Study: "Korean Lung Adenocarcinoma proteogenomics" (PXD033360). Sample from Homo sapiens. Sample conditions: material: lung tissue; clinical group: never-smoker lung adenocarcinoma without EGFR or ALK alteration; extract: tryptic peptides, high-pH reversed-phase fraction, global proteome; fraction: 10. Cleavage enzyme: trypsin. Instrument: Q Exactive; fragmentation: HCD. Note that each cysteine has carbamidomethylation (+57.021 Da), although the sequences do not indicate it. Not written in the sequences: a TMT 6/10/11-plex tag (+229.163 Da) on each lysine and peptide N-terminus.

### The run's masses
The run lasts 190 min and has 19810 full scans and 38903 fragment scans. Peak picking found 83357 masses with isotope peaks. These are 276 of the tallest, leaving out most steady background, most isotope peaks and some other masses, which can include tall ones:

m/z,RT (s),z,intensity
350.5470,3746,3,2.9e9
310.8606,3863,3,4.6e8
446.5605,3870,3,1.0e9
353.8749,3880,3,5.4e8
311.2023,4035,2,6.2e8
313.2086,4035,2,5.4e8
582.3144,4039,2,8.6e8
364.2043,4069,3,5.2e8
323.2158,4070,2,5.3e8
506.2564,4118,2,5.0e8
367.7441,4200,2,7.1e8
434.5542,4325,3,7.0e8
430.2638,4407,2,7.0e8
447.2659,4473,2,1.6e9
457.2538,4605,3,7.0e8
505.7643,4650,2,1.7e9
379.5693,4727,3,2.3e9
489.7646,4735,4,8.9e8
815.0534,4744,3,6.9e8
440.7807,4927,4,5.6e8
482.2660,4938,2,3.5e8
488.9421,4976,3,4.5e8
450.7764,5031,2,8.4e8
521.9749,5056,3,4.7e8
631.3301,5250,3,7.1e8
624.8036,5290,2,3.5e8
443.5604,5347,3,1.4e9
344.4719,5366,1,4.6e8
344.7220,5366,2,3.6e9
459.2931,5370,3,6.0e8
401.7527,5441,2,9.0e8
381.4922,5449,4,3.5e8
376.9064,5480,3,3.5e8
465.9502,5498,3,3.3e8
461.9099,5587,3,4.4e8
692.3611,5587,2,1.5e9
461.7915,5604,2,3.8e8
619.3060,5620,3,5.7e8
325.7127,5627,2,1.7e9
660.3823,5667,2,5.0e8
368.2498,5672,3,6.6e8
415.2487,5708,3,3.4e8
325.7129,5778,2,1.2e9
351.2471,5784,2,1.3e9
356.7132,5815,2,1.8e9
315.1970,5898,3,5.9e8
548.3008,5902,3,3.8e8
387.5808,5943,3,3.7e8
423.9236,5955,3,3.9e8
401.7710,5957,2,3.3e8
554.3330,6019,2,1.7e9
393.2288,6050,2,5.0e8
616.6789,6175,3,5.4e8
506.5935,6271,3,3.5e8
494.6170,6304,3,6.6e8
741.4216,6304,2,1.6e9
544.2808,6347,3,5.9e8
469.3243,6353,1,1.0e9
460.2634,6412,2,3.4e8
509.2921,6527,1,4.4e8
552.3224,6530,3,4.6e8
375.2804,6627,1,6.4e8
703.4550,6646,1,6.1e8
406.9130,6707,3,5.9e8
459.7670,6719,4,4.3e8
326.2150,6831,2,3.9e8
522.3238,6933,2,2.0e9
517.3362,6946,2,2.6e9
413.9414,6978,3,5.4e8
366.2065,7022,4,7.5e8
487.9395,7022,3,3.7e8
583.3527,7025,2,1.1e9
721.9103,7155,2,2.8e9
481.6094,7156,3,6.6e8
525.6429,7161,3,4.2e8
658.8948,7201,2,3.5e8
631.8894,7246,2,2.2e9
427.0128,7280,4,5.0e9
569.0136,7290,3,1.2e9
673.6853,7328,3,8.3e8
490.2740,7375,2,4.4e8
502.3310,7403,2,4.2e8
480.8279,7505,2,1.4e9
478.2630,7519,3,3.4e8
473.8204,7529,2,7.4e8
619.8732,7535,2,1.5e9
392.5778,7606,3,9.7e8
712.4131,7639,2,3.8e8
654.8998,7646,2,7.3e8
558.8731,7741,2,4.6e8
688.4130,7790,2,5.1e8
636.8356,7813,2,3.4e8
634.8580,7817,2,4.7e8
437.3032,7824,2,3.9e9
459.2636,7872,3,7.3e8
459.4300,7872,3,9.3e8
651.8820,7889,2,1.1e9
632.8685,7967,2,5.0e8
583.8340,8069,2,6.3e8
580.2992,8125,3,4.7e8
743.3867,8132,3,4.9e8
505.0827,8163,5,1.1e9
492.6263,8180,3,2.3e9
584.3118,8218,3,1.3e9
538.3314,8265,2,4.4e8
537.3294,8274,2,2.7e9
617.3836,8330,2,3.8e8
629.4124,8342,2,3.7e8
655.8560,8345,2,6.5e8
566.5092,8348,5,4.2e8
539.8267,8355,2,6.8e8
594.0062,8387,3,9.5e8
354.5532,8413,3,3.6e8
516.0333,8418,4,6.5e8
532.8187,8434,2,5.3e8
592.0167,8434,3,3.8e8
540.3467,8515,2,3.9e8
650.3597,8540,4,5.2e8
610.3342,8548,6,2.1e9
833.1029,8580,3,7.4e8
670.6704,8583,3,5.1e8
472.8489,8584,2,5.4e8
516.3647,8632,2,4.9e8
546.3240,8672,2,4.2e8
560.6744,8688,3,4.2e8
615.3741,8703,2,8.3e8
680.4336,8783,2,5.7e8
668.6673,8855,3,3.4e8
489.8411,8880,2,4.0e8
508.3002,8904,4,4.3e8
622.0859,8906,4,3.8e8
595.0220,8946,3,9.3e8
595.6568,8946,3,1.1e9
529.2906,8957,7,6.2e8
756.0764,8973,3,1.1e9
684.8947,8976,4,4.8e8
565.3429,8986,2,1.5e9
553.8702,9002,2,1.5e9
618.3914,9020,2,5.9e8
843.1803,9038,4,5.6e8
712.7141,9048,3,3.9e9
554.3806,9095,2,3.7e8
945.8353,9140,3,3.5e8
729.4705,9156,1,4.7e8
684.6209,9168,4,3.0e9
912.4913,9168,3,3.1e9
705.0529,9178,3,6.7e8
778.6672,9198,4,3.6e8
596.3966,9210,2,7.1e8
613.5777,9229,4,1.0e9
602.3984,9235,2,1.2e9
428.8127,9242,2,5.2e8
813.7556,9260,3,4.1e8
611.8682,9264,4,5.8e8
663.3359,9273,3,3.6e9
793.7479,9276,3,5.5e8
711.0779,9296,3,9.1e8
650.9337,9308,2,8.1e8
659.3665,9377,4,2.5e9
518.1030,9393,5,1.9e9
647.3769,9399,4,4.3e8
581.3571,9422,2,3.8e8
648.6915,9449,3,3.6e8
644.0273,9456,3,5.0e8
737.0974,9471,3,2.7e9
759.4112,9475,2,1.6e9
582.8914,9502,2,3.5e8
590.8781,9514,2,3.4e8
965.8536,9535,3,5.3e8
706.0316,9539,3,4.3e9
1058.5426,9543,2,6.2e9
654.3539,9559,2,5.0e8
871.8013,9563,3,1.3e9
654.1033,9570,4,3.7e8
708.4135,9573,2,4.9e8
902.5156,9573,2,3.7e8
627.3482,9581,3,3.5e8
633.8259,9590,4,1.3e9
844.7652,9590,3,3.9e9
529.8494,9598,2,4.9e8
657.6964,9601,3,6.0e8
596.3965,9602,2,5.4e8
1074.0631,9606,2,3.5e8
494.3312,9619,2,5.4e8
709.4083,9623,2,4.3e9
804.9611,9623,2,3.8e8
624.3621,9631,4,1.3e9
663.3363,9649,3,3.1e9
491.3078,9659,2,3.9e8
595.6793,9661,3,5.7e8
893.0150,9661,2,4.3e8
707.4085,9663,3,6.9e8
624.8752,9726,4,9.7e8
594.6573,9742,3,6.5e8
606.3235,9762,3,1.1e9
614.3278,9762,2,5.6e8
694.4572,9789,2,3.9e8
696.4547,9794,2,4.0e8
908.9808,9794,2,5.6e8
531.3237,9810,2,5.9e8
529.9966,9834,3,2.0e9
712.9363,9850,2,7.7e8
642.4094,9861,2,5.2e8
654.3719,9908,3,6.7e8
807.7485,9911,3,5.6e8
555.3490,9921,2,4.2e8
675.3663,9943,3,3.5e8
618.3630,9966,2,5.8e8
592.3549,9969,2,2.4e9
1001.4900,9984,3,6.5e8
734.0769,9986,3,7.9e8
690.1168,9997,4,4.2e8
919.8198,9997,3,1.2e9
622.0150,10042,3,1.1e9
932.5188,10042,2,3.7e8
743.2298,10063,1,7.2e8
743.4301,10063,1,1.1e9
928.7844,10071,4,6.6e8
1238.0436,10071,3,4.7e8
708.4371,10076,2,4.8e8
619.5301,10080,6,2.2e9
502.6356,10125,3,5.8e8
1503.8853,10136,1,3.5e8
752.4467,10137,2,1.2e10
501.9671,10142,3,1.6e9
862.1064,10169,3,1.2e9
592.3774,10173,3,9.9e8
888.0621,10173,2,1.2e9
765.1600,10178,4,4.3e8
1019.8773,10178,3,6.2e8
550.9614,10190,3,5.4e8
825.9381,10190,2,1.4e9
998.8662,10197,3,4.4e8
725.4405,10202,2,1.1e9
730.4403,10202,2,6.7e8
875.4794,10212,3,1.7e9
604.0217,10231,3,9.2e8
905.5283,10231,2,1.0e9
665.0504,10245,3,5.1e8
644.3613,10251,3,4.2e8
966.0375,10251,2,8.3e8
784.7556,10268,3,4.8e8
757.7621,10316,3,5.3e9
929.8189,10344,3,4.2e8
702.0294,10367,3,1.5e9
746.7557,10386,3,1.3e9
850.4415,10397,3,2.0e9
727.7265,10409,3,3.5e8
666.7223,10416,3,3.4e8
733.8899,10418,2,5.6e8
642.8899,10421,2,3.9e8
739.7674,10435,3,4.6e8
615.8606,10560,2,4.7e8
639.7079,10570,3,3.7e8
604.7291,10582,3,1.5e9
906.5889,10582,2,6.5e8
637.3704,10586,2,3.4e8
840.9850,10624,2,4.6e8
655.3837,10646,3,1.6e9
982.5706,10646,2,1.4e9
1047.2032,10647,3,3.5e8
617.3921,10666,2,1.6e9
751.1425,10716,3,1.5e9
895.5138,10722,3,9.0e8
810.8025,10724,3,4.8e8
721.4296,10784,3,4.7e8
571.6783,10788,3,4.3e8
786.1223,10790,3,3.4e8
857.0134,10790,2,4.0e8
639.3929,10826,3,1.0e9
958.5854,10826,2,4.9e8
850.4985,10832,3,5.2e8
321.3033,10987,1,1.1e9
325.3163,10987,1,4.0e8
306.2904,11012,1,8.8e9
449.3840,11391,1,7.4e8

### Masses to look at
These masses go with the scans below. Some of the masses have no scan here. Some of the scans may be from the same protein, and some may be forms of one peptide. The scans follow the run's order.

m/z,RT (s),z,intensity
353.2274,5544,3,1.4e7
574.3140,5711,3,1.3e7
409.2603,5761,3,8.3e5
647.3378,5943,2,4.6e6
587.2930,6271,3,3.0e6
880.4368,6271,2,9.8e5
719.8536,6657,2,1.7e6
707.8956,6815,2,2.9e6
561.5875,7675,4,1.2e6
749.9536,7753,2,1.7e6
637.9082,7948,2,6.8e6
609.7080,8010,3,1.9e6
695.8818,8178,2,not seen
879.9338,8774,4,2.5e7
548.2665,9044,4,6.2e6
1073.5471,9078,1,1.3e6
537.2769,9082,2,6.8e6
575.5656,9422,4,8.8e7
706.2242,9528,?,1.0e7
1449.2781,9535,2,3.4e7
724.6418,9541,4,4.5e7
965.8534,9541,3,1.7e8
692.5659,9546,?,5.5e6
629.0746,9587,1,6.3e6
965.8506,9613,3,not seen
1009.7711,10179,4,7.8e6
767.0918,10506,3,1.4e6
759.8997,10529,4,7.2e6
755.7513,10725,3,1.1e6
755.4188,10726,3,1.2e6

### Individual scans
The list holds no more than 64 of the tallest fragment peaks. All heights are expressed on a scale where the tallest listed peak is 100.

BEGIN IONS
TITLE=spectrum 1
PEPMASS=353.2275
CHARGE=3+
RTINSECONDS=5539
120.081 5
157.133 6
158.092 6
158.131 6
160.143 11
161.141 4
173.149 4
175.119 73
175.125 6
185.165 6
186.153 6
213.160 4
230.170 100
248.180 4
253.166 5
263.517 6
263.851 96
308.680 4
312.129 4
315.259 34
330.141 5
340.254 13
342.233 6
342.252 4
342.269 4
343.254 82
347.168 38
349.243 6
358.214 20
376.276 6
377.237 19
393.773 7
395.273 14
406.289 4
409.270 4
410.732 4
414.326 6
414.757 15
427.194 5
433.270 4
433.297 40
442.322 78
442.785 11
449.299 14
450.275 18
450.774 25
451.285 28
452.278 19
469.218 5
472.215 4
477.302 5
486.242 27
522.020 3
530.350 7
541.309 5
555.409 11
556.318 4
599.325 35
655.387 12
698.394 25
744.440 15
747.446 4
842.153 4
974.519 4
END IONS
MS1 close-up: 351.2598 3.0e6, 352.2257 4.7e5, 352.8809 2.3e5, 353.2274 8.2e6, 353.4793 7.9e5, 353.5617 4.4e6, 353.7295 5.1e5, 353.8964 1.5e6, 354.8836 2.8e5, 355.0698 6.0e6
Peptide matches:
#1 IVIRGDR, probable
Peak labels: 158.092: y1-NH3; 175.119: y1; 185.165: VI-CO internal; 213.160: VI internal; 230.170: intact tag; 308.680: y5++; 315.259: a1; 330.141: y3-NH3; 343.254: b1; 347.168: y3; 358.214: y6++; 414.326: a2; 442.322: b2; 486.242: y4-NH3; 555.409: b3; 599.325: y5-NH3; 698.394: y6-NH3

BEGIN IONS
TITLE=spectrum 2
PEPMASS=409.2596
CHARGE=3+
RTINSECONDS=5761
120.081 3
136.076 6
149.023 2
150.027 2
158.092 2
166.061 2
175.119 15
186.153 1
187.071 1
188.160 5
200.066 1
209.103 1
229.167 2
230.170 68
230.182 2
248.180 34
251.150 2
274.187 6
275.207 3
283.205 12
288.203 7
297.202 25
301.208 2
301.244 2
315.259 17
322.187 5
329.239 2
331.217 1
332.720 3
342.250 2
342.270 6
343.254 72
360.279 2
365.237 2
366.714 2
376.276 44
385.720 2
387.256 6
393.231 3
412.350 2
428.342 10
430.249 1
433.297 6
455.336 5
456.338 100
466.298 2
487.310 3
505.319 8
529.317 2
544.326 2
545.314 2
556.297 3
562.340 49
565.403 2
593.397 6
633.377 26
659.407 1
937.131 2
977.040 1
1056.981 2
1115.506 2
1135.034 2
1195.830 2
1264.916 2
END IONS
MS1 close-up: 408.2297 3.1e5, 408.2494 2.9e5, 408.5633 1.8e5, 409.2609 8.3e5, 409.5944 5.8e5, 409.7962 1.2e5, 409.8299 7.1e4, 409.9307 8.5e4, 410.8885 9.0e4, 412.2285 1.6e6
Peptide matches:
#1 IIHAGEK, confident
Peak labels: 187.071: GE internal; 209.103: HA internal; 230.170: intact tag; 251.150: IH internal; 297.202: b3++; 315.259: a1; 322.187: IHA internal; 332.720: b4++; 343.254: b1; 376.276: y1; 385.720: y5++; 428.342: a2; 456.338: b2; 487.310: y2-H2O; 505.319: y2; 544.326: y3-H2O; 545.314: y3-NH3; 562.340: y3; 565.403: a3; 593.397: b3; 633.377: y4

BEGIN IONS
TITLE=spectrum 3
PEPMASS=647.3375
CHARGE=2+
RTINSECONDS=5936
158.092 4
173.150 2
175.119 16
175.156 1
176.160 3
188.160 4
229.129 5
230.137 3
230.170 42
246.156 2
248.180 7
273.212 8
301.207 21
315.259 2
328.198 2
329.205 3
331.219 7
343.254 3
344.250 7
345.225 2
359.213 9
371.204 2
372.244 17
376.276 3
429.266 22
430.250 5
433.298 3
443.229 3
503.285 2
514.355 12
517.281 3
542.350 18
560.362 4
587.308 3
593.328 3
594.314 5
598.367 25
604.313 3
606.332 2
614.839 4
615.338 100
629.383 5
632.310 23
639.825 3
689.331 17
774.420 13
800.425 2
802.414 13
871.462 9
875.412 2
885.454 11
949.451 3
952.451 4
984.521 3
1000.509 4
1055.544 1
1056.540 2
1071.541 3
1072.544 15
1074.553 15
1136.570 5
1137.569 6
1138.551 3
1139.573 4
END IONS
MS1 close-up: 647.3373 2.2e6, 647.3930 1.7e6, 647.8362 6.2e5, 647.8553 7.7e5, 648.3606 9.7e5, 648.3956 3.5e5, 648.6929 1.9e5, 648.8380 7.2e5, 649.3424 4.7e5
Peptide matches:
#1 EASDGIM(ox)VAR, confident
Peak labels: 158.092: y1-NH3; 175.119: y1; 229.129: y2-NH3; 230.170: intact tag; 246.156: y2; 328.198: y3-NH3; 331.219: a1; 345.225: y3; 359.213: b1; 430.250: b2; 517.281: b3; 598.367: y6-CH4SO; 604.313: a4; 615.338: parent-CH4SO++; 632.310: b4; 689.331: b5; 774.420: a6; 800.425: y8-CH4SO; 802.414: b6; 871.462: y9-CH4SO; 885.454: b7-CH4SO; 949.451: b7; 984.521: b8-CH4SO

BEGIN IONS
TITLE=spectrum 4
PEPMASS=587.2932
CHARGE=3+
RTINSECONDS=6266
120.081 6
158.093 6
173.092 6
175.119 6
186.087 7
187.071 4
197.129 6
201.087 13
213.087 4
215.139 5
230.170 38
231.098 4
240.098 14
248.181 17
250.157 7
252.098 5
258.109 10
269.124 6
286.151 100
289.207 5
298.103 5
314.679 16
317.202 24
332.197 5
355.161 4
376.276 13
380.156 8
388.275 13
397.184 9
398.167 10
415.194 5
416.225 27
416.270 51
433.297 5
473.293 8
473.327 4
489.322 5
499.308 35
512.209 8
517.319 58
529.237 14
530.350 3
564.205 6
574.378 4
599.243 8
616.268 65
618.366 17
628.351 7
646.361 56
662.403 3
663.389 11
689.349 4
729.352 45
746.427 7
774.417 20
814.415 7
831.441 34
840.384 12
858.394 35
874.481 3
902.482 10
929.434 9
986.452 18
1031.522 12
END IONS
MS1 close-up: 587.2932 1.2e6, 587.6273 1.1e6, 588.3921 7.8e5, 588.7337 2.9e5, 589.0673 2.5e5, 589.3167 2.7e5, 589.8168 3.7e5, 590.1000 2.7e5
Peptide matches:
#1 SVTEQGAELSNEE(-h2o)R, probable
Peak labels: 158.093: y1-NH3; 173.092: AE-CO internal; 175.119: y1; 186.087: QG internal; 201.087: AE internal; 213.087: TE-H2O internal; 230.170: intact tag; 231.098: TE internal; 240.098: EQ-H2O internal; 258.109: EQ internal; 269.124: y2-NH3; 286.151: y2; 289.207: a1; 317.202: b1; 388.275: a2; 397.184: y3-H2O; 398.167: y3-NH3; 415.194: y3; 416.270: b2; 489.322: a3; 499.308: b3-H2O; 512.209: y4-NH3; 517.319: b3; 529.237: y4; 599.243: y5-NH3; 616.268: y5; 618.366: a4; 628.351: b4-H2O; 646.361: b4; 729.352: y6; 746.427: a5; 774.417: b5; 814.415: b6-NH3; 831.441: b6; 840.384: y7-H2O; 858.394: y7; 874.481: a7; 902.482: b7; 929.434: y8; 986.452: y9; 1031.522: b8

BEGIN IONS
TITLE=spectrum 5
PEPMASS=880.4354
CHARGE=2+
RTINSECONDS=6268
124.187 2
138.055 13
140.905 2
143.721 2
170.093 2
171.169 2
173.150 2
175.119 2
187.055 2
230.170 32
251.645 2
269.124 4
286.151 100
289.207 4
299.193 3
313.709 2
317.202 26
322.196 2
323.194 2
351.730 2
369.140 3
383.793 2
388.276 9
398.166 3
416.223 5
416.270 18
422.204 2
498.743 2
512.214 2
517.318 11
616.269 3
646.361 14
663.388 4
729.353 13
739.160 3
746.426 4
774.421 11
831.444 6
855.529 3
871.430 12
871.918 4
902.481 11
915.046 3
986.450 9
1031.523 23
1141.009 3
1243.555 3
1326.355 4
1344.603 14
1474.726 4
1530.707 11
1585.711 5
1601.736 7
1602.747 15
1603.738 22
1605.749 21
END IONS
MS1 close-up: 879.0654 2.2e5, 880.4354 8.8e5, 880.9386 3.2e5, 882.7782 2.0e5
Same neutral mass as scan 4, at another charge and at about the same time. Shared peaks include scan 4's b6, b7, b8, y1, y2, y5, y6 and y9.
Peptide matches:
#1 SVTEQGAELSNEE(-h2o)R, probable
Peak labels: 175.119: y1; 230.170: intact tag; 269.124: y2-NH3; 286.151: y2; 289.207: a1; 317.202: b1; 388.276: a2; 398.166: y3-NH3; 416.270: b2; 512.214: y4-NH3; 517.318: b3; 616.269: y5; 646.361: b4; 729.353: y6; 746.426: a5; 774.421: b5; 831.444: b6; 871.430: parent-H2O++; 871.918: parent-NH3++; 902.481: b7; 986.450: y9; 1031.523: b8; 1243.555: y11; 1344.603: y12; 1474.726: b12

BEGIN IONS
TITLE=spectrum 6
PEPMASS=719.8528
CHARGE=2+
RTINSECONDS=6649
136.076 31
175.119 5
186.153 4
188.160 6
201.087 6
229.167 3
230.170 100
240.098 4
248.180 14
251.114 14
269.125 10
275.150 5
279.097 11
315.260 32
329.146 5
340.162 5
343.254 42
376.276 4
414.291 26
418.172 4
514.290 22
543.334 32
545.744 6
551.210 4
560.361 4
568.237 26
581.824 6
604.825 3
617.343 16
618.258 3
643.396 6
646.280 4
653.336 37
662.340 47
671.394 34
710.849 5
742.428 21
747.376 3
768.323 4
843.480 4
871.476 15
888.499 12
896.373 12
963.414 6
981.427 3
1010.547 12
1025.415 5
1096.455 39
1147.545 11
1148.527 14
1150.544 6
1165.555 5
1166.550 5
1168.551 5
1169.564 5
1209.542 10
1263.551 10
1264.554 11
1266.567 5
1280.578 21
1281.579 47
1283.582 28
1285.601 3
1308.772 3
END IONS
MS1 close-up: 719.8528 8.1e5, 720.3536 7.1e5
Peptide matches:
#1 LAEQAERYDD, confident
Peak labels: 136.076: immonium Y; 201.087: AE internal; 230.170: intact tag; 279.097: YD internal; 315.260: a1; 329.146: AEQ internal; 343.254: b1; 414.291: b2; 514.290: b7++; 543.334: b3; 551.210: y4-NH3; 568.237: y4; 643.396: a4; 653.336: b9++; 671.394: b4; 710.849: parent-H2O++; 742.428: b5; 768.323: y6; 843.480: a6; 871.476: b6; 896.373: y7; 1010.547: b7-NH3; 1025.415: y8; 1096.455: y9

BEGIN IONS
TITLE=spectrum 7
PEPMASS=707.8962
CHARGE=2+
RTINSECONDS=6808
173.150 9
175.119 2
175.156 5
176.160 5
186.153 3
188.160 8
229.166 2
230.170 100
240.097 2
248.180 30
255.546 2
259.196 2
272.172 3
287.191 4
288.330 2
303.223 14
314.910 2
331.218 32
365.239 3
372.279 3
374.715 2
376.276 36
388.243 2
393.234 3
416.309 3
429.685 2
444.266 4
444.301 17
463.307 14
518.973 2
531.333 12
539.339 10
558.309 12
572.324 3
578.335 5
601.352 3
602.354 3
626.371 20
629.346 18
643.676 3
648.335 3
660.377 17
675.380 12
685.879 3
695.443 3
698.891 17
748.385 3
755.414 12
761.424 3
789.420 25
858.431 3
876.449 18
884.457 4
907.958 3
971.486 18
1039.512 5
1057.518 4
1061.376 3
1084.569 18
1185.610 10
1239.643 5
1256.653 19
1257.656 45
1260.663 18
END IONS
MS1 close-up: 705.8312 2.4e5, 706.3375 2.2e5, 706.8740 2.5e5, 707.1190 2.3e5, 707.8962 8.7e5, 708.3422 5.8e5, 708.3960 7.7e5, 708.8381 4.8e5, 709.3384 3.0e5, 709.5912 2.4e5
Peptide matches:
#1 TLSEESYK, confident
Peak labels: 230.170: intact tag; 303.223: a1; 331.218: b1; 376.276: y1; 416.309: a2; 444.301: b2; 531.333: b3; 539.339: y2; 626.371: y3; 660.377: b4; 698.891: parent-H2O++; 755.414: y4; 761.424: a5; 789.420: b5; 876.449: b6; 884.457: y5; 971.486: y6; 1039.512: b7; 1084.569: y7

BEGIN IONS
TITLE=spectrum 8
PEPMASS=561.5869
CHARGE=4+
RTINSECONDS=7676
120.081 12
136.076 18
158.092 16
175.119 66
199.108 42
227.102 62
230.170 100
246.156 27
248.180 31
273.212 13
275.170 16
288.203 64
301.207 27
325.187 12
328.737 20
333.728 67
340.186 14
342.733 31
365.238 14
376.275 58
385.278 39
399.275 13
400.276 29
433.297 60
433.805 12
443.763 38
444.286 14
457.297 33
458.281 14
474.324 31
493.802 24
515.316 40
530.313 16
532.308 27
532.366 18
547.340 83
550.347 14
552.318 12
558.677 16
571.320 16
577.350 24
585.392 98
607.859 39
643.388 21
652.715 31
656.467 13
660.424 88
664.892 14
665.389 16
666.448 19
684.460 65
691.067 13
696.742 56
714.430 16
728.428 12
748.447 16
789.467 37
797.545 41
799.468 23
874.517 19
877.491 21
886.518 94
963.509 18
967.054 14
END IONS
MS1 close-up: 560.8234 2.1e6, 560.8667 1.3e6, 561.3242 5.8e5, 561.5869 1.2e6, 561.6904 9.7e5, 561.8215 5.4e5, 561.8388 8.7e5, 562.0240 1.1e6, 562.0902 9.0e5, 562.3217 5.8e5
Peptide matches:
#1 YRPVAVALDTKGPEIR, confident
Peak labels: 136.076: immonium Y; 158.092: y1-NH3; 175.119: y1; 230.170: intact tag; 275.170: b2++; 288.203: y2; 340.186: PEI internal; 365.238: a1; 458.281: b6++; 493.802: b7++; 515.316: y7++; 532.308: b2-NH3; 550.347: b8++; 571.320: y5; 577.350: b12+++; 607.859: b9++; 652.715: b14+++; 664.892: y10++; 665.389: y10++ 13C; 714.430: y11++; 728.428: b4-NH3; 748.447: parent+++

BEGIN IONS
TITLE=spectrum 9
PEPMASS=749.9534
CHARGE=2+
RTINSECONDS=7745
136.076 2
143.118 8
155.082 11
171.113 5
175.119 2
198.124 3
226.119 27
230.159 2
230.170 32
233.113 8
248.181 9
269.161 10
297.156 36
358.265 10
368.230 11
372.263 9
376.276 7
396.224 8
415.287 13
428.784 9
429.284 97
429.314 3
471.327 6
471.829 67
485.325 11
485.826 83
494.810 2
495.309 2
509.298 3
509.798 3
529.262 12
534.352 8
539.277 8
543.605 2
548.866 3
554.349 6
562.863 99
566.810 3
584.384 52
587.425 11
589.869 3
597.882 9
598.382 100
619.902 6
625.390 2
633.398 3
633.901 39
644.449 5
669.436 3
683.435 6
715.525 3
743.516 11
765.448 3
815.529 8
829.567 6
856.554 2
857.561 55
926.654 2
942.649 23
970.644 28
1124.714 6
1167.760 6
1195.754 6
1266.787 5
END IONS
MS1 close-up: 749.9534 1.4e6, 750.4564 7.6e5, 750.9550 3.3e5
Peptide matches:
#1 KGVNLPGAAVD, confident
Peak labels: 143.118: AV-CO internal; 155.082: PG internal; 171.113: AV internal; 226.119: PGA internal; 230.170: intact tag; 233.113: y2; 297.156: PGAA internal; 396.224: PGAAV internal; 485.826: b5++; 529.262: y6; 534.352: b6++; 554.349: b7-NH3++; 562.863: b7++; 587.425: b1; 589.869: b8-NH3++; 598.382: b8++; 625.390: b9-NH3++; 633.901: b9++; 644.449: b2; 683.435: b10++; 715.525: a3; 743.516: b3; 829.567: a4; 857.561: b4; 942.649: a5; 970.644: b5; 1124.714: b7; 1167.760: a8; 1195.754: b8; 1266.787: b9

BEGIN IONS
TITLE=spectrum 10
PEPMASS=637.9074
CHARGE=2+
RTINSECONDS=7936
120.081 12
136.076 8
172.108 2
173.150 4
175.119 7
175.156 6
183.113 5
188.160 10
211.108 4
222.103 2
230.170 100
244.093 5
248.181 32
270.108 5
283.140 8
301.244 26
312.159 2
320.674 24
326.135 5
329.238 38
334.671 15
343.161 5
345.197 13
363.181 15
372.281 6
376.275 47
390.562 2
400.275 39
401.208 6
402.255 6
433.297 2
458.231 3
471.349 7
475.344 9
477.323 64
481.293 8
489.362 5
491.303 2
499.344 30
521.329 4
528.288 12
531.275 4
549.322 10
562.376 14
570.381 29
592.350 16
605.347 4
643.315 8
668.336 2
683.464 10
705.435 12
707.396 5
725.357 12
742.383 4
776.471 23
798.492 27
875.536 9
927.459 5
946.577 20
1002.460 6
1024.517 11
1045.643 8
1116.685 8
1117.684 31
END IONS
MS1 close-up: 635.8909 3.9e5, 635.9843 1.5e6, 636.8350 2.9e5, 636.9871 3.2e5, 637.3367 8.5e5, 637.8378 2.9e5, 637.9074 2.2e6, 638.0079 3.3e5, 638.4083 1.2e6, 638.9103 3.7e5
Peptide matches:
#1 VAVALDTK, confident
Peak labels: 230.170: intact tag; 301.244: a1; 329.238: b1; 372.281: a2; 376.275: y1; 400.275: b2; 471.349: a3; 477.323: y2; 499.344: b3; 570.381: b4; 592.350: y3; 683.464: b5; 705.435: y4; 776.471: y5; 798.492: b6; 875.536: y6; 946.577: y7

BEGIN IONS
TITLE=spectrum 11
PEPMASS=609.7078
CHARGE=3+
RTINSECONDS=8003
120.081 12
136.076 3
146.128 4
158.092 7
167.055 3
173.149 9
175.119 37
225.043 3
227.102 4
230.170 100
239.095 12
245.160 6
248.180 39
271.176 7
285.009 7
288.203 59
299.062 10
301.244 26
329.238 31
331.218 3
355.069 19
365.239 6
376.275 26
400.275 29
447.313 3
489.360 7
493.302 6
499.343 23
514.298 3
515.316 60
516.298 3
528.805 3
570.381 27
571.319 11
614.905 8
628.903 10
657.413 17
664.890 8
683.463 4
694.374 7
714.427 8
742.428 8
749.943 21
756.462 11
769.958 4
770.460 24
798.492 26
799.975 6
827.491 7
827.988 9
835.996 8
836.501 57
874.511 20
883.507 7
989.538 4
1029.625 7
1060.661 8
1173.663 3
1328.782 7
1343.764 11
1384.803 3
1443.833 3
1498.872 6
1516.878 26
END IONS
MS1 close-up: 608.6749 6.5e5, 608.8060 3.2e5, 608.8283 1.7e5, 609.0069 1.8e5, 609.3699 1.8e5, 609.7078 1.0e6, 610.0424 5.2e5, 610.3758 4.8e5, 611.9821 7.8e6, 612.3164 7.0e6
Compared with scan 8, this peptide measures about 416.22 Da lighter. Shared peaks include that scan's y1, y2, y5, y7++, y10++ and y11++.
Peptide matches:
#1 VAVALDTKGPEIR, confident
Peak labels: 158.092: y1-NH3; 175.119: y1; 227.102: PE internal; 230.170: intact tag; 271.176: y2-NH3; 288.203: y2; 301.244: a1; 329.238: b1; 400.275: b2; 499.343: b3; 514.298: y4; 515.316: y7++; 570.381: b4; 571.319: y5; 628.903: b8++; 657.413: b9++; 664.890: y10++; 683.463: b5; 714.427: y11++; 749.943: y12++; 770.460: b11++; 798.492: b6; 1029.625: y7; 1328.782: y10; 1498.872: y12

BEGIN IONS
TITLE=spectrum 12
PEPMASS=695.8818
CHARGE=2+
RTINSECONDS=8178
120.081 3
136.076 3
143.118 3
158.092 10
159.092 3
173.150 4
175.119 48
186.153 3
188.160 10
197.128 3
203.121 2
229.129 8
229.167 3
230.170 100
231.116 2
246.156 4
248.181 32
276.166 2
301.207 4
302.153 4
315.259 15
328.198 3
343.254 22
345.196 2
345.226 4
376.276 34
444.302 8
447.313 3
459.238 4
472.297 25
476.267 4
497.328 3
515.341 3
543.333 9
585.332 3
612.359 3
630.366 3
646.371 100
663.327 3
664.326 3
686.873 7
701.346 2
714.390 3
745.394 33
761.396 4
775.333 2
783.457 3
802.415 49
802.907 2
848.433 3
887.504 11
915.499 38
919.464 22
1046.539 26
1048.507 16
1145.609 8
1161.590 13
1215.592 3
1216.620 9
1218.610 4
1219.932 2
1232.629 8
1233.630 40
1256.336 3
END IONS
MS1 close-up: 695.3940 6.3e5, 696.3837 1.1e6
Relative to scan 3, the neutral mass is about 97.09 Da heavier. Recurring here: scan 3's y1, y2 and y3. Shifted by that mass: that scan's b7 to 1046.539 (b8 here).
Peptide matches:
#1 LEASDGIMVAR, confident
Peak labels: 158.092: y1-NH3; 175.119: y1; 203.121: MV-CO internal; 229.129: y2-NH3; 230.170: intact tag; 231.116: MV internal; 246.156: y2; 302.153: GIM internal; 315.259: a1; 328.198: y3-NH3; 343.254: b1; 345.226: y3; 444.302: a2; 459.238: y4-NH3; 472.297: b2; 476.267: y4; 515.341: a3; 543.333: b3; 612.359: b4-H2O; 630.366: b4; 646.371: y6; 686.873: parent-H2O++; 745.394: b5; 761.396: y7; 802.415: b6; 848.433: y8; 887.504: a7; 915.499: b7; 919.464: y9; 1046.539: b8; 1048.507: y10; 1145.609: b9

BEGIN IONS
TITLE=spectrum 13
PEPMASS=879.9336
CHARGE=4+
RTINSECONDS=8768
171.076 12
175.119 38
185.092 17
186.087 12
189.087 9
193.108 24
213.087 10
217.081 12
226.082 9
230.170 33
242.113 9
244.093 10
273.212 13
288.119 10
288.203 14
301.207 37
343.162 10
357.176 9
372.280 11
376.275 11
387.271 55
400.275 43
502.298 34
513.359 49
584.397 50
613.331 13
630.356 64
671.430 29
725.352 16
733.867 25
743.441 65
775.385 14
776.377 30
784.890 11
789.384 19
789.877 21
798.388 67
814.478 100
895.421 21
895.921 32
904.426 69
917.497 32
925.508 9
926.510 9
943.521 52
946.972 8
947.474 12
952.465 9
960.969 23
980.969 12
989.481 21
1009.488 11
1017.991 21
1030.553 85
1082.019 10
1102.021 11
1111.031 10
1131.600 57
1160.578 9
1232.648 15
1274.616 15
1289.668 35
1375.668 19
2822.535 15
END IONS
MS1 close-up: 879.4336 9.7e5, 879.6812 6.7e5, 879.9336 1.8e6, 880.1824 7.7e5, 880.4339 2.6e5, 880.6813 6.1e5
Peptide matches:
#1 AVLASMDNENM(ox)HTPDIGGQGTTSEAIQDVIR with an M+1 precursor, likely
#2 AVLASMDNENMHTP(ox)DIGGQGTTSEAIQDVIR with an M+1 precursor, unlikely
Localization is not certain.
Peak labels (best match): 171.076: TS-H2O internal; 175.119: y1; 185.092: PD-CO internal; 186.087: GQ internal; 189.087: TS internal; 213.087: PD internal; 217.081: SE internal; 226.082: NE-H2O internal; 230.170: intact tag; 244.093: NE internal; 273.212: a1; 288.119: SEA internal; 288.203: y2; 301.207: b1; 343.162: QDV internal; 357.176: IQD internal; 372.280: a2; 387.271: y3; 400.275: b2; 502.298: y4; 513.359: b3; 584.397: b4; 613.331: y5-NH3; 630.356: y5; 671.430: b5; 743.441: y6; 814.478: y7; 917.497: b7; 925.508: y8-H2O; 926.510: y8-H2O 13C; 943.521: y8; 1030.553: y9; 1131.600: y10; 1160.578: b9; 1232.648: y11; 1274.616: b10; 1289.668: y12

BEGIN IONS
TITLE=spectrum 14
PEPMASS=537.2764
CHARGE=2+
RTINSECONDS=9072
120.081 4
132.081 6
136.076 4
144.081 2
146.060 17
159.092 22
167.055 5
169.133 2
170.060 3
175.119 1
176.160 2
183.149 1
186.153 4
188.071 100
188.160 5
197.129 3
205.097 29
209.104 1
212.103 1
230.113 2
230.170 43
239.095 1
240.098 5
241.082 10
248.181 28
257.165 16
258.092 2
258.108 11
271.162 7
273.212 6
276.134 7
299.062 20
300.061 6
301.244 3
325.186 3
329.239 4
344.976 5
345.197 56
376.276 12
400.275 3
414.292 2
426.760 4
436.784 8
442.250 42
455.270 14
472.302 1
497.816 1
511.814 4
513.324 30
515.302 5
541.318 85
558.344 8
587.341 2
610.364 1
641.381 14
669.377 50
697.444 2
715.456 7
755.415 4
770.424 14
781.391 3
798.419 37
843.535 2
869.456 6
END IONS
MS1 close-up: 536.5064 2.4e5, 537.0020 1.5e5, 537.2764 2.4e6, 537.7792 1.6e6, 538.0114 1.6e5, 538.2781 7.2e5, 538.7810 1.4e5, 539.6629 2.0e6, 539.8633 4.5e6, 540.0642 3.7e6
Peptide matches:
#1 DPVQEAW, confident
Peak labels: 159.092: immonium W; 169.133: PV-CO internal; 197.129: PV internal; 205.097: y1; 230.113: QE-CO internal; 230.170: intact tag; 240.098: QE-H2O internal; 258.108: QE internal; 276.134: y2; 325.186: PVQ internal; 345.197: b1; 442.250: b2; 513.324: a3; 541.318: b3; 641.381: a4; 669.377: b4; 770.424: a5; 781.391: b5-NH3; 798.419: b5; 869.456: b6

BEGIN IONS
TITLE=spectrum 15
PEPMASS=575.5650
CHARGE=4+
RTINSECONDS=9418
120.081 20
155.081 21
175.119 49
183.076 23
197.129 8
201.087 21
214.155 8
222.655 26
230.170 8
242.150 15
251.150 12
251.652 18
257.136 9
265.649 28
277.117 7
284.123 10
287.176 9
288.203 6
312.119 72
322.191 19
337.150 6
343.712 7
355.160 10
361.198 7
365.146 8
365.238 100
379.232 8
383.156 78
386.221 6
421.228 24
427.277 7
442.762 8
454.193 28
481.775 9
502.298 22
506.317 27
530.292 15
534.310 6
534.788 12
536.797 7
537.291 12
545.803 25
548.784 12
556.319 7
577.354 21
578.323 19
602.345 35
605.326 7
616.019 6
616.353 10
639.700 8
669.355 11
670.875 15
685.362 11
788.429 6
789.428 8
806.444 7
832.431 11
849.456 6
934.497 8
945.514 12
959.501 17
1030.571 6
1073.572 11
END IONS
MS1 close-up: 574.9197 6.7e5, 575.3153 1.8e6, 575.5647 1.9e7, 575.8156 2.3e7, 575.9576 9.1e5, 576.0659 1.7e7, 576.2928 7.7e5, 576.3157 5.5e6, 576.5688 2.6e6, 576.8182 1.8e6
Peptide matches:
#1 E(-h2o)AEAAIYHLQLFEELRR, possible
#2 EAE(-h2o)AAIYHLQLFEELRR, possible
Localization is not certain.
Peak labels (best match): 120.081: immonium F; 175.119: y1; 222.655: y3++; 230.170: intact tag; 287.176: y4++; 427.277: y3-NH3; 481.775: y7++; 536.797: y8-H2O++; 537.291: y8-NH3++; 545.803: y8++; 548.784: b8++; 556.319: y4-NH3; 602.345: y9++; 605.326: b9++; 669.355: b10++; 670.875: y10++; 685.362: y5-NH3; 832.431: y6-NH3; 849.456: y6; 945.514: y7-NH3; 959.501: b7; 1073.572: y8-NH3

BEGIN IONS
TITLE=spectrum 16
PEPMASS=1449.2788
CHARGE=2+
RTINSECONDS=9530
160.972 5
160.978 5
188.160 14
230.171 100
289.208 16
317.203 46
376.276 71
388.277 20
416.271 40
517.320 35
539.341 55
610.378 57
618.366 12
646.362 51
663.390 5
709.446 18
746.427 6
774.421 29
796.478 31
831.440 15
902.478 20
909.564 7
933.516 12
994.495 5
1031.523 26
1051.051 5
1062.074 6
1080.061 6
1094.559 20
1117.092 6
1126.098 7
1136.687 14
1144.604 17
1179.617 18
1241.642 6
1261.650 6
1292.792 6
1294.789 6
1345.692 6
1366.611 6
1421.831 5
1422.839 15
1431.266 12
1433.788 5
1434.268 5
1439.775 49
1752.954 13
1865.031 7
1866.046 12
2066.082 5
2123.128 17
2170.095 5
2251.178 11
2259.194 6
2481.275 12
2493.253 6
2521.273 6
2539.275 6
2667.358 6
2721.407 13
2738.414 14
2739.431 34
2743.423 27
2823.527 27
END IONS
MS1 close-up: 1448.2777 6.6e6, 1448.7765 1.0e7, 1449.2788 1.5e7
Peptide matches:
#1 SVTEQGAELSN(deam)EERNLLSVAYK with an M+1 precursor, probable
Peak labels: 230.171: intact tag; 289.208: a1; 317.203: b1; 376.276: y1; 388.277: a2; 416.271: b2; 517.320: b3; 539.341: y2; 610.378: y3; 618.366: a4; 646.362: b4; 709.446: y4; 746.427: a5; 774.421: b5; 796.478: y5; 831.440: b6; 902.478: b7; 909.564: y6; 933.516: y14++; 994.495: b16++; 1031.523: b8; 1062.074: y17++; 1094.559: b18++; 1117.092: y18-H2O++; 1126.098: y18++; 1136.687: y8; 1144.604: b9; 1179.617: b20++; 1292.792: y9; 1421.831: y10; 1422.839: y10 13C; 1439.775: parent-H2O++; 1752.954: y13; 2066.082: y16; 2123.128: y17; 2170.095: b18-H2O; 2251.178: y18; 2481.275: y20; 2521.273: b21

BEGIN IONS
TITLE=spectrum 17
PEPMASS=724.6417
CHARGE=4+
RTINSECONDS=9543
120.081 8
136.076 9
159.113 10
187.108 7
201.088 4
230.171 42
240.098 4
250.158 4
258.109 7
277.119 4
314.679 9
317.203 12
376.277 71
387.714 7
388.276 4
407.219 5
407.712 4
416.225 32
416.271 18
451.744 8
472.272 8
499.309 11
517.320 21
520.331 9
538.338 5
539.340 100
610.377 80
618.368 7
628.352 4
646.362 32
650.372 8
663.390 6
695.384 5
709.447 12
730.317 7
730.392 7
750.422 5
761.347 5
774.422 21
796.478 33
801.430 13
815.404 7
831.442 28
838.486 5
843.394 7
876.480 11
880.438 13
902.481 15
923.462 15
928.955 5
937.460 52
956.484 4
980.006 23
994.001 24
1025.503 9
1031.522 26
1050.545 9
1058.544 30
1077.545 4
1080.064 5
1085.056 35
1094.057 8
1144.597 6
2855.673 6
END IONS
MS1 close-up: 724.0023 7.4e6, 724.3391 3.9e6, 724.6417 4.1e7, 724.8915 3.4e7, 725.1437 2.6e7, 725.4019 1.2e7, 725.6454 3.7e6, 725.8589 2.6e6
Compared with scan 4, this peptide measures about 1135.68 Da heavier. Shared peaks include that scan's b1, b2, b3, b4, b5, b6, b7 and b8.
Peptide matches:
#1 SVTEQGAELSNEERNLLSVAYK, confident
Peak labels: 136.076: immonium Y; 159.113: SV-CO internal; 187.108: SV internal; 201.088: AE internal; 230.171: intact tag; 240.098: EQ-H2O internal; 258.109: EQ internal; 317.203: b1; 376.277: y1; 388.276: a2; 416.271: b2; 499.309: b3-H2O; 517.320: b3; 539.340: y2; 610.377: y3; 618.368: a4; 628.352: b4-H2O; 646.362: b4; 709.447: y4; 774.422: b5; 796.478: y5; 831.442: b6; 876.480: y13++; 880.438: b14++; 902.481: b7; 928.955: b15-NH3++; 937.460: b15++; 994.001: b16++; 1031.522: b8; 1050.545: b17++; 1085.056: b18-H2O++; 1094.057: b18++; 1144.597: b9
Another precursor seems to contribute: ESVNAAFEMTLTEGSK, 3+, precursor 724.71. Ions: 520.331: y3; 730.392: b5; 750.422: y5; 801.430: b6; 1077.545: b8

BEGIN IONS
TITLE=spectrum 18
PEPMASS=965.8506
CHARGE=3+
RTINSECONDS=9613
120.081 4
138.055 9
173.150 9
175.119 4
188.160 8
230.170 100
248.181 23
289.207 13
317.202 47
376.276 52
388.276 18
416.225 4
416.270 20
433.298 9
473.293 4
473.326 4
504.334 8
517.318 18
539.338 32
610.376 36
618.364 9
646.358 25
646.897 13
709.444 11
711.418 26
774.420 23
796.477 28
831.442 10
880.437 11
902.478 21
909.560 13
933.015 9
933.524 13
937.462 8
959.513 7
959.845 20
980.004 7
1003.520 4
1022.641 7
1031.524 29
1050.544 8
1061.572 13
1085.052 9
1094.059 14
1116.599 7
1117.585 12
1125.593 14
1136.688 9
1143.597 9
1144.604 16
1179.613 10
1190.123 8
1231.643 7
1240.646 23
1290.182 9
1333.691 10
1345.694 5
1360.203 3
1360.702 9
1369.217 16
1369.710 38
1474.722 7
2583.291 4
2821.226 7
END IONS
The same neutral mass as scan 17, in a different charge state. Recurring here: that scan's b15++, b17++, b18++, y1, y2, y3, y4 and y5.
Peptide matches:
#1 SVTEQGAELSNEERNLLSVAYK, confident
Peak labels: 230.170: intact tag; 289.207: a1; 317.202: b1; 376.276: y1; 388.276: a2; 416.270: b2; 517.318: b3; 539.338: y2; 610.376: y3; 618.364: a4; 646.358: b4; 646.897: y9++; 709.444: y4; 711.418: y10++; 774.420: b5; 796.477: y5; 831.442: b6; 880.437: b14++; 902.478: b7; 909.560: y6; 933.015: y14++; 933.524: y14++ 13C; 937.462: b15++; 959.845: parent-H2O+++; 1003.520: a8; 1022.641: y7; 1031.524: b8; 1050.544: b17++; 1061.572: y17++; 1085.052: b18-H2O++; 1094.059: b18++; 1116.599: y18-H2O++; 1125.593: y18++; 1136.688: y8; 1143.597: b19++; 1144.604: b9; 1190.123: y19++; 1231.643: b10; 1240.646: y20++; 1290.182: y21++; 1474.722: b12

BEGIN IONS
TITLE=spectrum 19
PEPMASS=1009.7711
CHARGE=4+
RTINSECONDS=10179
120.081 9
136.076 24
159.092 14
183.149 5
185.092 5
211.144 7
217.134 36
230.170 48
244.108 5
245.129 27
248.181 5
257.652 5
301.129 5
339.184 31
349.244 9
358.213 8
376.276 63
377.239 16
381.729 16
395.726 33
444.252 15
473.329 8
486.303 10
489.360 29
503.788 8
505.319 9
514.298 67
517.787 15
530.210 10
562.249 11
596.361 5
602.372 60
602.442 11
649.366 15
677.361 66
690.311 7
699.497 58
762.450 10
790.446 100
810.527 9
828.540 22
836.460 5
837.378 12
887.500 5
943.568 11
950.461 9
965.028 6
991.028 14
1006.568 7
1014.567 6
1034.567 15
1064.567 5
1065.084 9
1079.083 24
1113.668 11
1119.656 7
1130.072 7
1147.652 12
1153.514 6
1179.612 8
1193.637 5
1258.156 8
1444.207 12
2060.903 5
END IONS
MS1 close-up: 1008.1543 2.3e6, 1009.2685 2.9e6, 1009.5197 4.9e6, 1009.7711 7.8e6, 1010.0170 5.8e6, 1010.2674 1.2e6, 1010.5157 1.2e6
Peptide matches:
#1 FHYLPFLPSTEDVYDCRVEHWGLDEPLLK with an M+2 precursor, confident
Peak labels: 120.081: immonium F; 136.076: immonium Y; 159.092: immonium W; 183.149: LP-CO internal; 185.092: PS internal; 211.144: LP internal; 217.134: PF-CO internal; 230.170: intact tag; 244.108: WG internal; 245.129: PF internal; 257.652: b2++; 301.129: HY internal; 339.184: b3++; 349.244: a1; 358.213: LPF internal; 376.276: y1; 377.239: b1; 395.726: b4++; 444.252: b5++; 486.303: a2; 489.360: y2; 514.298: b2; 517.787: b6++; 530.210: PSTED internal; 602.442: y3; 649.366: a3; 677.361: b3; 699.497: y4; 762.450: a4; 790.446: b4; 810.527: y5-H2O; 828.540: y5; 887.500: b5; 943.568: y6; 991.028: y14++; 1006.568: a6; 1034.567: b6; 1113.668: y8; 1119.656: a7; 1130.072: y16++; 1147.652: b7; 1179.612: y17++; 1444.207: y22++

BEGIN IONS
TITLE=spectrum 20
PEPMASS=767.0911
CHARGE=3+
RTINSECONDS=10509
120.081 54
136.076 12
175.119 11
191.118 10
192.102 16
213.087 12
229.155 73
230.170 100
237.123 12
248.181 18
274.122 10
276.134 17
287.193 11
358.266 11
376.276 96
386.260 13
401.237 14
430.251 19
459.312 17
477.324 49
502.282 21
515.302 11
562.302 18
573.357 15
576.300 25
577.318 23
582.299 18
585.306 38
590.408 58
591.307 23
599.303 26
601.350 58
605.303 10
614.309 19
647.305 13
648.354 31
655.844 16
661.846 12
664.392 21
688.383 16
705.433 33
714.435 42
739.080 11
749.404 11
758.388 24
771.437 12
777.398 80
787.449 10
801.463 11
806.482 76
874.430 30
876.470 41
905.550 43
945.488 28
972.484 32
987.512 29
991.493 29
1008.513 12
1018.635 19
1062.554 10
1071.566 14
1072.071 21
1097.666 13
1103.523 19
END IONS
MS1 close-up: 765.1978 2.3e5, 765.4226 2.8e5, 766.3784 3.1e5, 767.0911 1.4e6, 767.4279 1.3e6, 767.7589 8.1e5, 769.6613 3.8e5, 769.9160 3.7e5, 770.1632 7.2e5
Peptide matches:
#1 GVEQDVDMVFASFIRK, confident
Peak labels: 120.081: immonium F; 230.170: intact tag; 287.193: b1; 358.266: a2; 376.276: y1; 386.260: b2; 515.302: b3; 664.392: y9++; 758.388: b5; 771.437: y11++; 972.484: b7; 1097.666: y7; 1103.523: b8

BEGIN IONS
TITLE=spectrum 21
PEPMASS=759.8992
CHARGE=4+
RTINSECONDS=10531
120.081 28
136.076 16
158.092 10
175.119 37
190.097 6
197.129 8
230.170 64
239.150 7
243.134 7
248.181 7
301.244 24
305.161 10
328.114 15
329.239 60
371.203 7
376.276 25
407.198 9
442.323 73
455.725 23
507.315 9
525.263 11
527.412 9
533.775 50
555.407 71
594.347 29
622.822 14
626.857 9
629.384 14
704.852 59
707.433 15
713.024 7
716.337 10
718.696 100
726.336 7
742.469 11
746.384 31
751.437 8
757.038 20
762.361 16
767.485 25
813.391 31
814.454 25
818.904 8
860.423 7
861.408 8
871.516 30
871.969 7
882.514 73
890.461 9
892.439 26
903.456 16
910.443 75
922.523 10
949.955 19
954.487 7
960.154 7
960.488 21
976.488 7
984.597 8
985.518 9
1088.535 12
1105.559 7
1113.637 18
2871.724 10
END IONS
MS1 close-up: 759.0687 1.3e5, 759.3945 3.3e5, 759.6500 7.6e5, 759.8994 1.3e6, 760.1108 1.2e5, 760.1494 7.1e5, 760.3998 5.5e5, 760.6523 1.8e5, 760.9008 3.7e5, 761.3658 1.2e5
Peptide matches:
#1 VILPDDVRDFIDNLDRPPGSSYFR with an M+1 precursor, confident
Peak labels: 120.081: immonium F; 136.076: immonium Y; 158.092: y1-NH3; 175.119: y1; 230.170: intact tag; 301.244: a1; 305.161: y2-NH3; 328.114: PDD internal; 329.239: b1; 371.203: DVR internal; 407.198: y7++; 442.323: b2; 455.725: y8++; 525.263: y9-NH3++; 527.412: a3; 533.775: y9++; 555.407: b3; 626.857: b9++; 704.852: y12++; 716.337: y6; 718.696: y18+++; 757.038: y19+++; 762.361: y13++; 767.485: b5; 813.391: y7; 814.454: b12++; 818.904: y14++; 882.514: b6; 892.439: y15++; 910.443: y8; 949.955: y16++; 954.487: b23+++; 985.518: b15++

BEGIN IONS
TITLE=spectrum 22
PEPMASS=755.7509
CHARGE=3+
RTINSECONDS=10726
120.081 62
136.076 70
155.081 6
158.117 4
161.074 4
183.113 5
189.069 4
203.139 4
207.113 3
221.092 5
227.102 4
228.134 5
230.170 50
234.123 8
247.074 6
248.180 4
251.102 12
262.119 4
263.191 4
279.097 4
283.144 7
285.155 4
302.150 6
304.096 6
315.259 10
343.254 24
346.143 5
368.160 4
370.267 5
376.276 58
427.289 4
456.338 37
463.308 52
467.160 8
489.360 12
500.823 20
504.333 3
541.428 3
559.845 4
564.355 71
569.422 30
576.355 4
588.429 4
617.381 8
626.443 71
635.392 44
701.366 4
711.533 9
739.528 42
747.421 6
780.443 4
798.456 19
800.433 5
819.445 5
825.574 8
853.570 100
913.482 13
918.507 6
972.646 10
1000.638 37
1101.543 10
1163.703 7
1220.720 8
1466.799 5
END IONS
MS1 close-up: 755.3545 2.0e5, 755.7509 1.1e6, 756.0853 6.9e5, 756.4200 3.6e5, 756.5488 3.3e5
Peptide matches:
#1 ILLGLNFYGMDYATSK with an M+1 precursor, confident
Peak labels: 120.081: immonium F; 136.076: immonium Y; 161.074: GM-CO internal; 189.069: GM internal; 221.092: YG internal; 228.134: LN internal; 230.170: intact tag; 234.123: NF-CO internal; 247.074: MD internal; 251.102: DY-CO internal; 262.119: NF internal; 279.097: DY internal; 285.155: GLN internal; 304.096: GMD internal; 315.259: a1; 343.254: b1; 368.160: FYG internal; 376.276: y1; 456.338: b2; 463.308: y2; 467.160: YGMD internal; 541.428: a3; 564.355: y3; 569.422: b3; 617.381: y4-H2O; 626.443: b4; 635.392: y4; 711.533: a5; 739.528: b5; 780.443: y5-H2O; 798.456: y5; 825.574: a6; 853.570: b6; 913.482: y6; 972.646: a7; 1000.638: b7; 1101.543: y8; 1163.703: b8; 1220.720: b9; 1466.799: b11

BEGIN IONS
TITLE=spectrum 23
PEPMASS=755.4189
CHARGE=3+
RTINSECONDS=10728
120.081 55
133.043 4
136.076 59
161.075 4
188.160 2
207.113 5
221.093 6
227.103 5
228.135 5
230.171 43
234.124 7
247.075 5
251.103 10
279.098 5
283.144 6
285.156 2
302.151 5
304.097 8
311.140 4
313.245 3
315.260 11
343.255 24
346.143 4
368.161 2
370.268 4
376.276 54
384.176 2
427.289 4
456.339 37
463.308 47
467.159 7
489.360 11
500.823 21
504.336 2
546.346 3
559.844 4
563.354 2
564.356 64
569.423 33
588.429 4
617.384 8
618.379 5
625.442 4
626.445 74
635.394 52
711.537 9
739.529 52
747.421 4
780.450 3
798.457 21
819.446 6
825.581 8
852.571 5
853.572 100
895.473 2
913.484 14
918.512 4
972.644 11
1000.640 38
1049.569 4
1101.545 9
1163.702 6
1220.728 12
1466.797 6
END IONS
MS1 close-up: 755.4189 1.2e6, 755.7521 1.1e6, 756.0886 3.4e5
Peptide matches:
#1 ILLGLNFYGMDYATSK, confident
Peak labels: 120.081: immonium F; 136.076: immonium Y; 221.093: YG internal; 228.135: LN internal; 230.171: intact tag; 247.075: MD internal; 251.103: DY-CO internal; 279.098: DY internal; 283.144: FY-CO internal; 285.156: GLN internal; 304.097: GMD internal; 311.140: FY internal; 315.260: a1; 343.255: b1; 368.161: FYG internal; 376.276: y1; 456.339: b2; 463.308: y2; 467.159: YGMD internal; 546.346: y3-H2O; 564.356: y3; 569.423: b3; 617.384: y4-H2O; 626.445: b4; 635.394: y4; 711.537: a5; 739.529: b5; 780.450: y5-H2O; 798.457: y5; 825.581: a6; 853.572: b6; 895.473: y6-H2O; 913.484: y6; 972.644: a7; 1000.640: b7; 1101.545: y8; 1163.702: b8; 1220.728: b9; 1466.797: b11

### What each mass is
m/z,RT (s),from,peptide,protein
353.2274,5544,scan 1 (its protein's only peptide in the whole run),IVIRGDR,RABL6 (rests on one peptide)
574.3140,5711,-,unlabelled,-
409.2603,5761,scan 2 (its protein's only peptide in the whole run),IIHAGEK,ZNF492 (or a close relative) (rests on one peptide)
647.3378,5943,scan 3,EASDGIM(ox)VAR,PKM
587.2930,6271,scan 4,SVTEQGAELSNEE(-h2o)R,YWHAZ
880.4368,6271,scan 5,SVTEQGAELSNEE(-h2o)R,YWHAZ
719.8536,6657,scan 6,LAEQAERYDD,YWHAZ (or a close relative)
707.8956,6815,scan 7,TLSEESYK,YWHAZ (or a close relative)
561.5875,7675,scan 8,YRPVAVALDTKGPEIR,PKM
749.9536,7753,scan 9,KGVNLPGAAVD,PKM
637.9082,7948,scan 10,VAVALDTK,PKM
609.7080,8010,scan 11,VAVALDTKGPEIR,PKM
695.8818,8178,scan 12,LEASDGIMVAR,PKM
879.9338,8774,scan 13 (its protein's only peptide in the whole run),AVLASMDNENM(ox)HTPDIGGQGTTSEAIQDVIR with an M+1 precursor (site uncertain),IDH3G (rests on one peptide)
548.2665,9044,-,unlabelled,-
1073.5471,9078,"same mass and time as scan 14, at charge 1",DPVQEAW,PKM
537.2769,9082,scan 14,DPVQEAW,PKM
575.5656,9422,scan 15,E(-h2o)AEAAIYHLQLFEELRR (site uncertain),PKM
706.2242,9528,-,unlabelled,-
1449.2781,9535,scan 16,SVTEQGAELSN(deam)EERNLLSVAYK with an M+1 precursor,YWHAZ
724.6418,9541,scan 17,SVTEQGAELSNEERNLLSVAYK,YWHAZ
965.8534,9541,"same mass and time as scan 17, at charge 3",SVTEQGAELSNEERNLLSVAYK,YWHAZ
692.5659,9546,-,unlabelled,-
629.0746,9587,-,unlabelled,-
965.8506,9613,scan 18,SVTEQGAELSNEERNLLSVAYK,YWHAZ
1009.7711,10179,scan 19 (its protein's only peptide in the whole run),FHYLPFLPSTEDVYDCRVEHWGLDEPLLK with an M+2 precursor,HLA-DRA (rests on one peptide)
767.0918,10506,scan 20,GVEQDVDMVFASFIRK,PKM
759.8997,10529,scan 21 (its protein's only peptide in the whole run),VILPDDVRDFIDNLDRPPGSSYFR with an M+1 precursor,RABL6 (rests on one peptide)
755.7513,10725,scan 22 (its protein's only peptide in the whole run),ILLGLNFYGMDYATSK with an M+1 precursor,CHID1 (rests on one peptide)
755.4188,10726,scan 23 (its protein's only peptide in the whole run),ILLGLNFYGMDYATSK,CHID1 (rests on one peptide)

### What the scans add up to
- Scans 1 and 21: 2 peptides of Rab-like protein 6 (RABL6, Q3YEC7). These scans cover residues 46-52 and 185-208 of its 729 residues.
- Scans 3, 8, 9, 10, 11, 12, 14, 15 and 20: 9 peptides of Pyruvate kinase PKM (PKM, P14618). These scans cover residues 105-120, 207-217, 232-247, 284-294, 384-400 and 476-482 of its 531 residues.
- Scans 4, 5, 6, 7, 16, 17 and 18: 4 peptides of 14-3-3 protein zeta/delta (YWHAZ, P63104). These scans cover residues 12-21, 28-49 and 205-212 of its 245 residues. 2 of the peptides could also come from a close relative.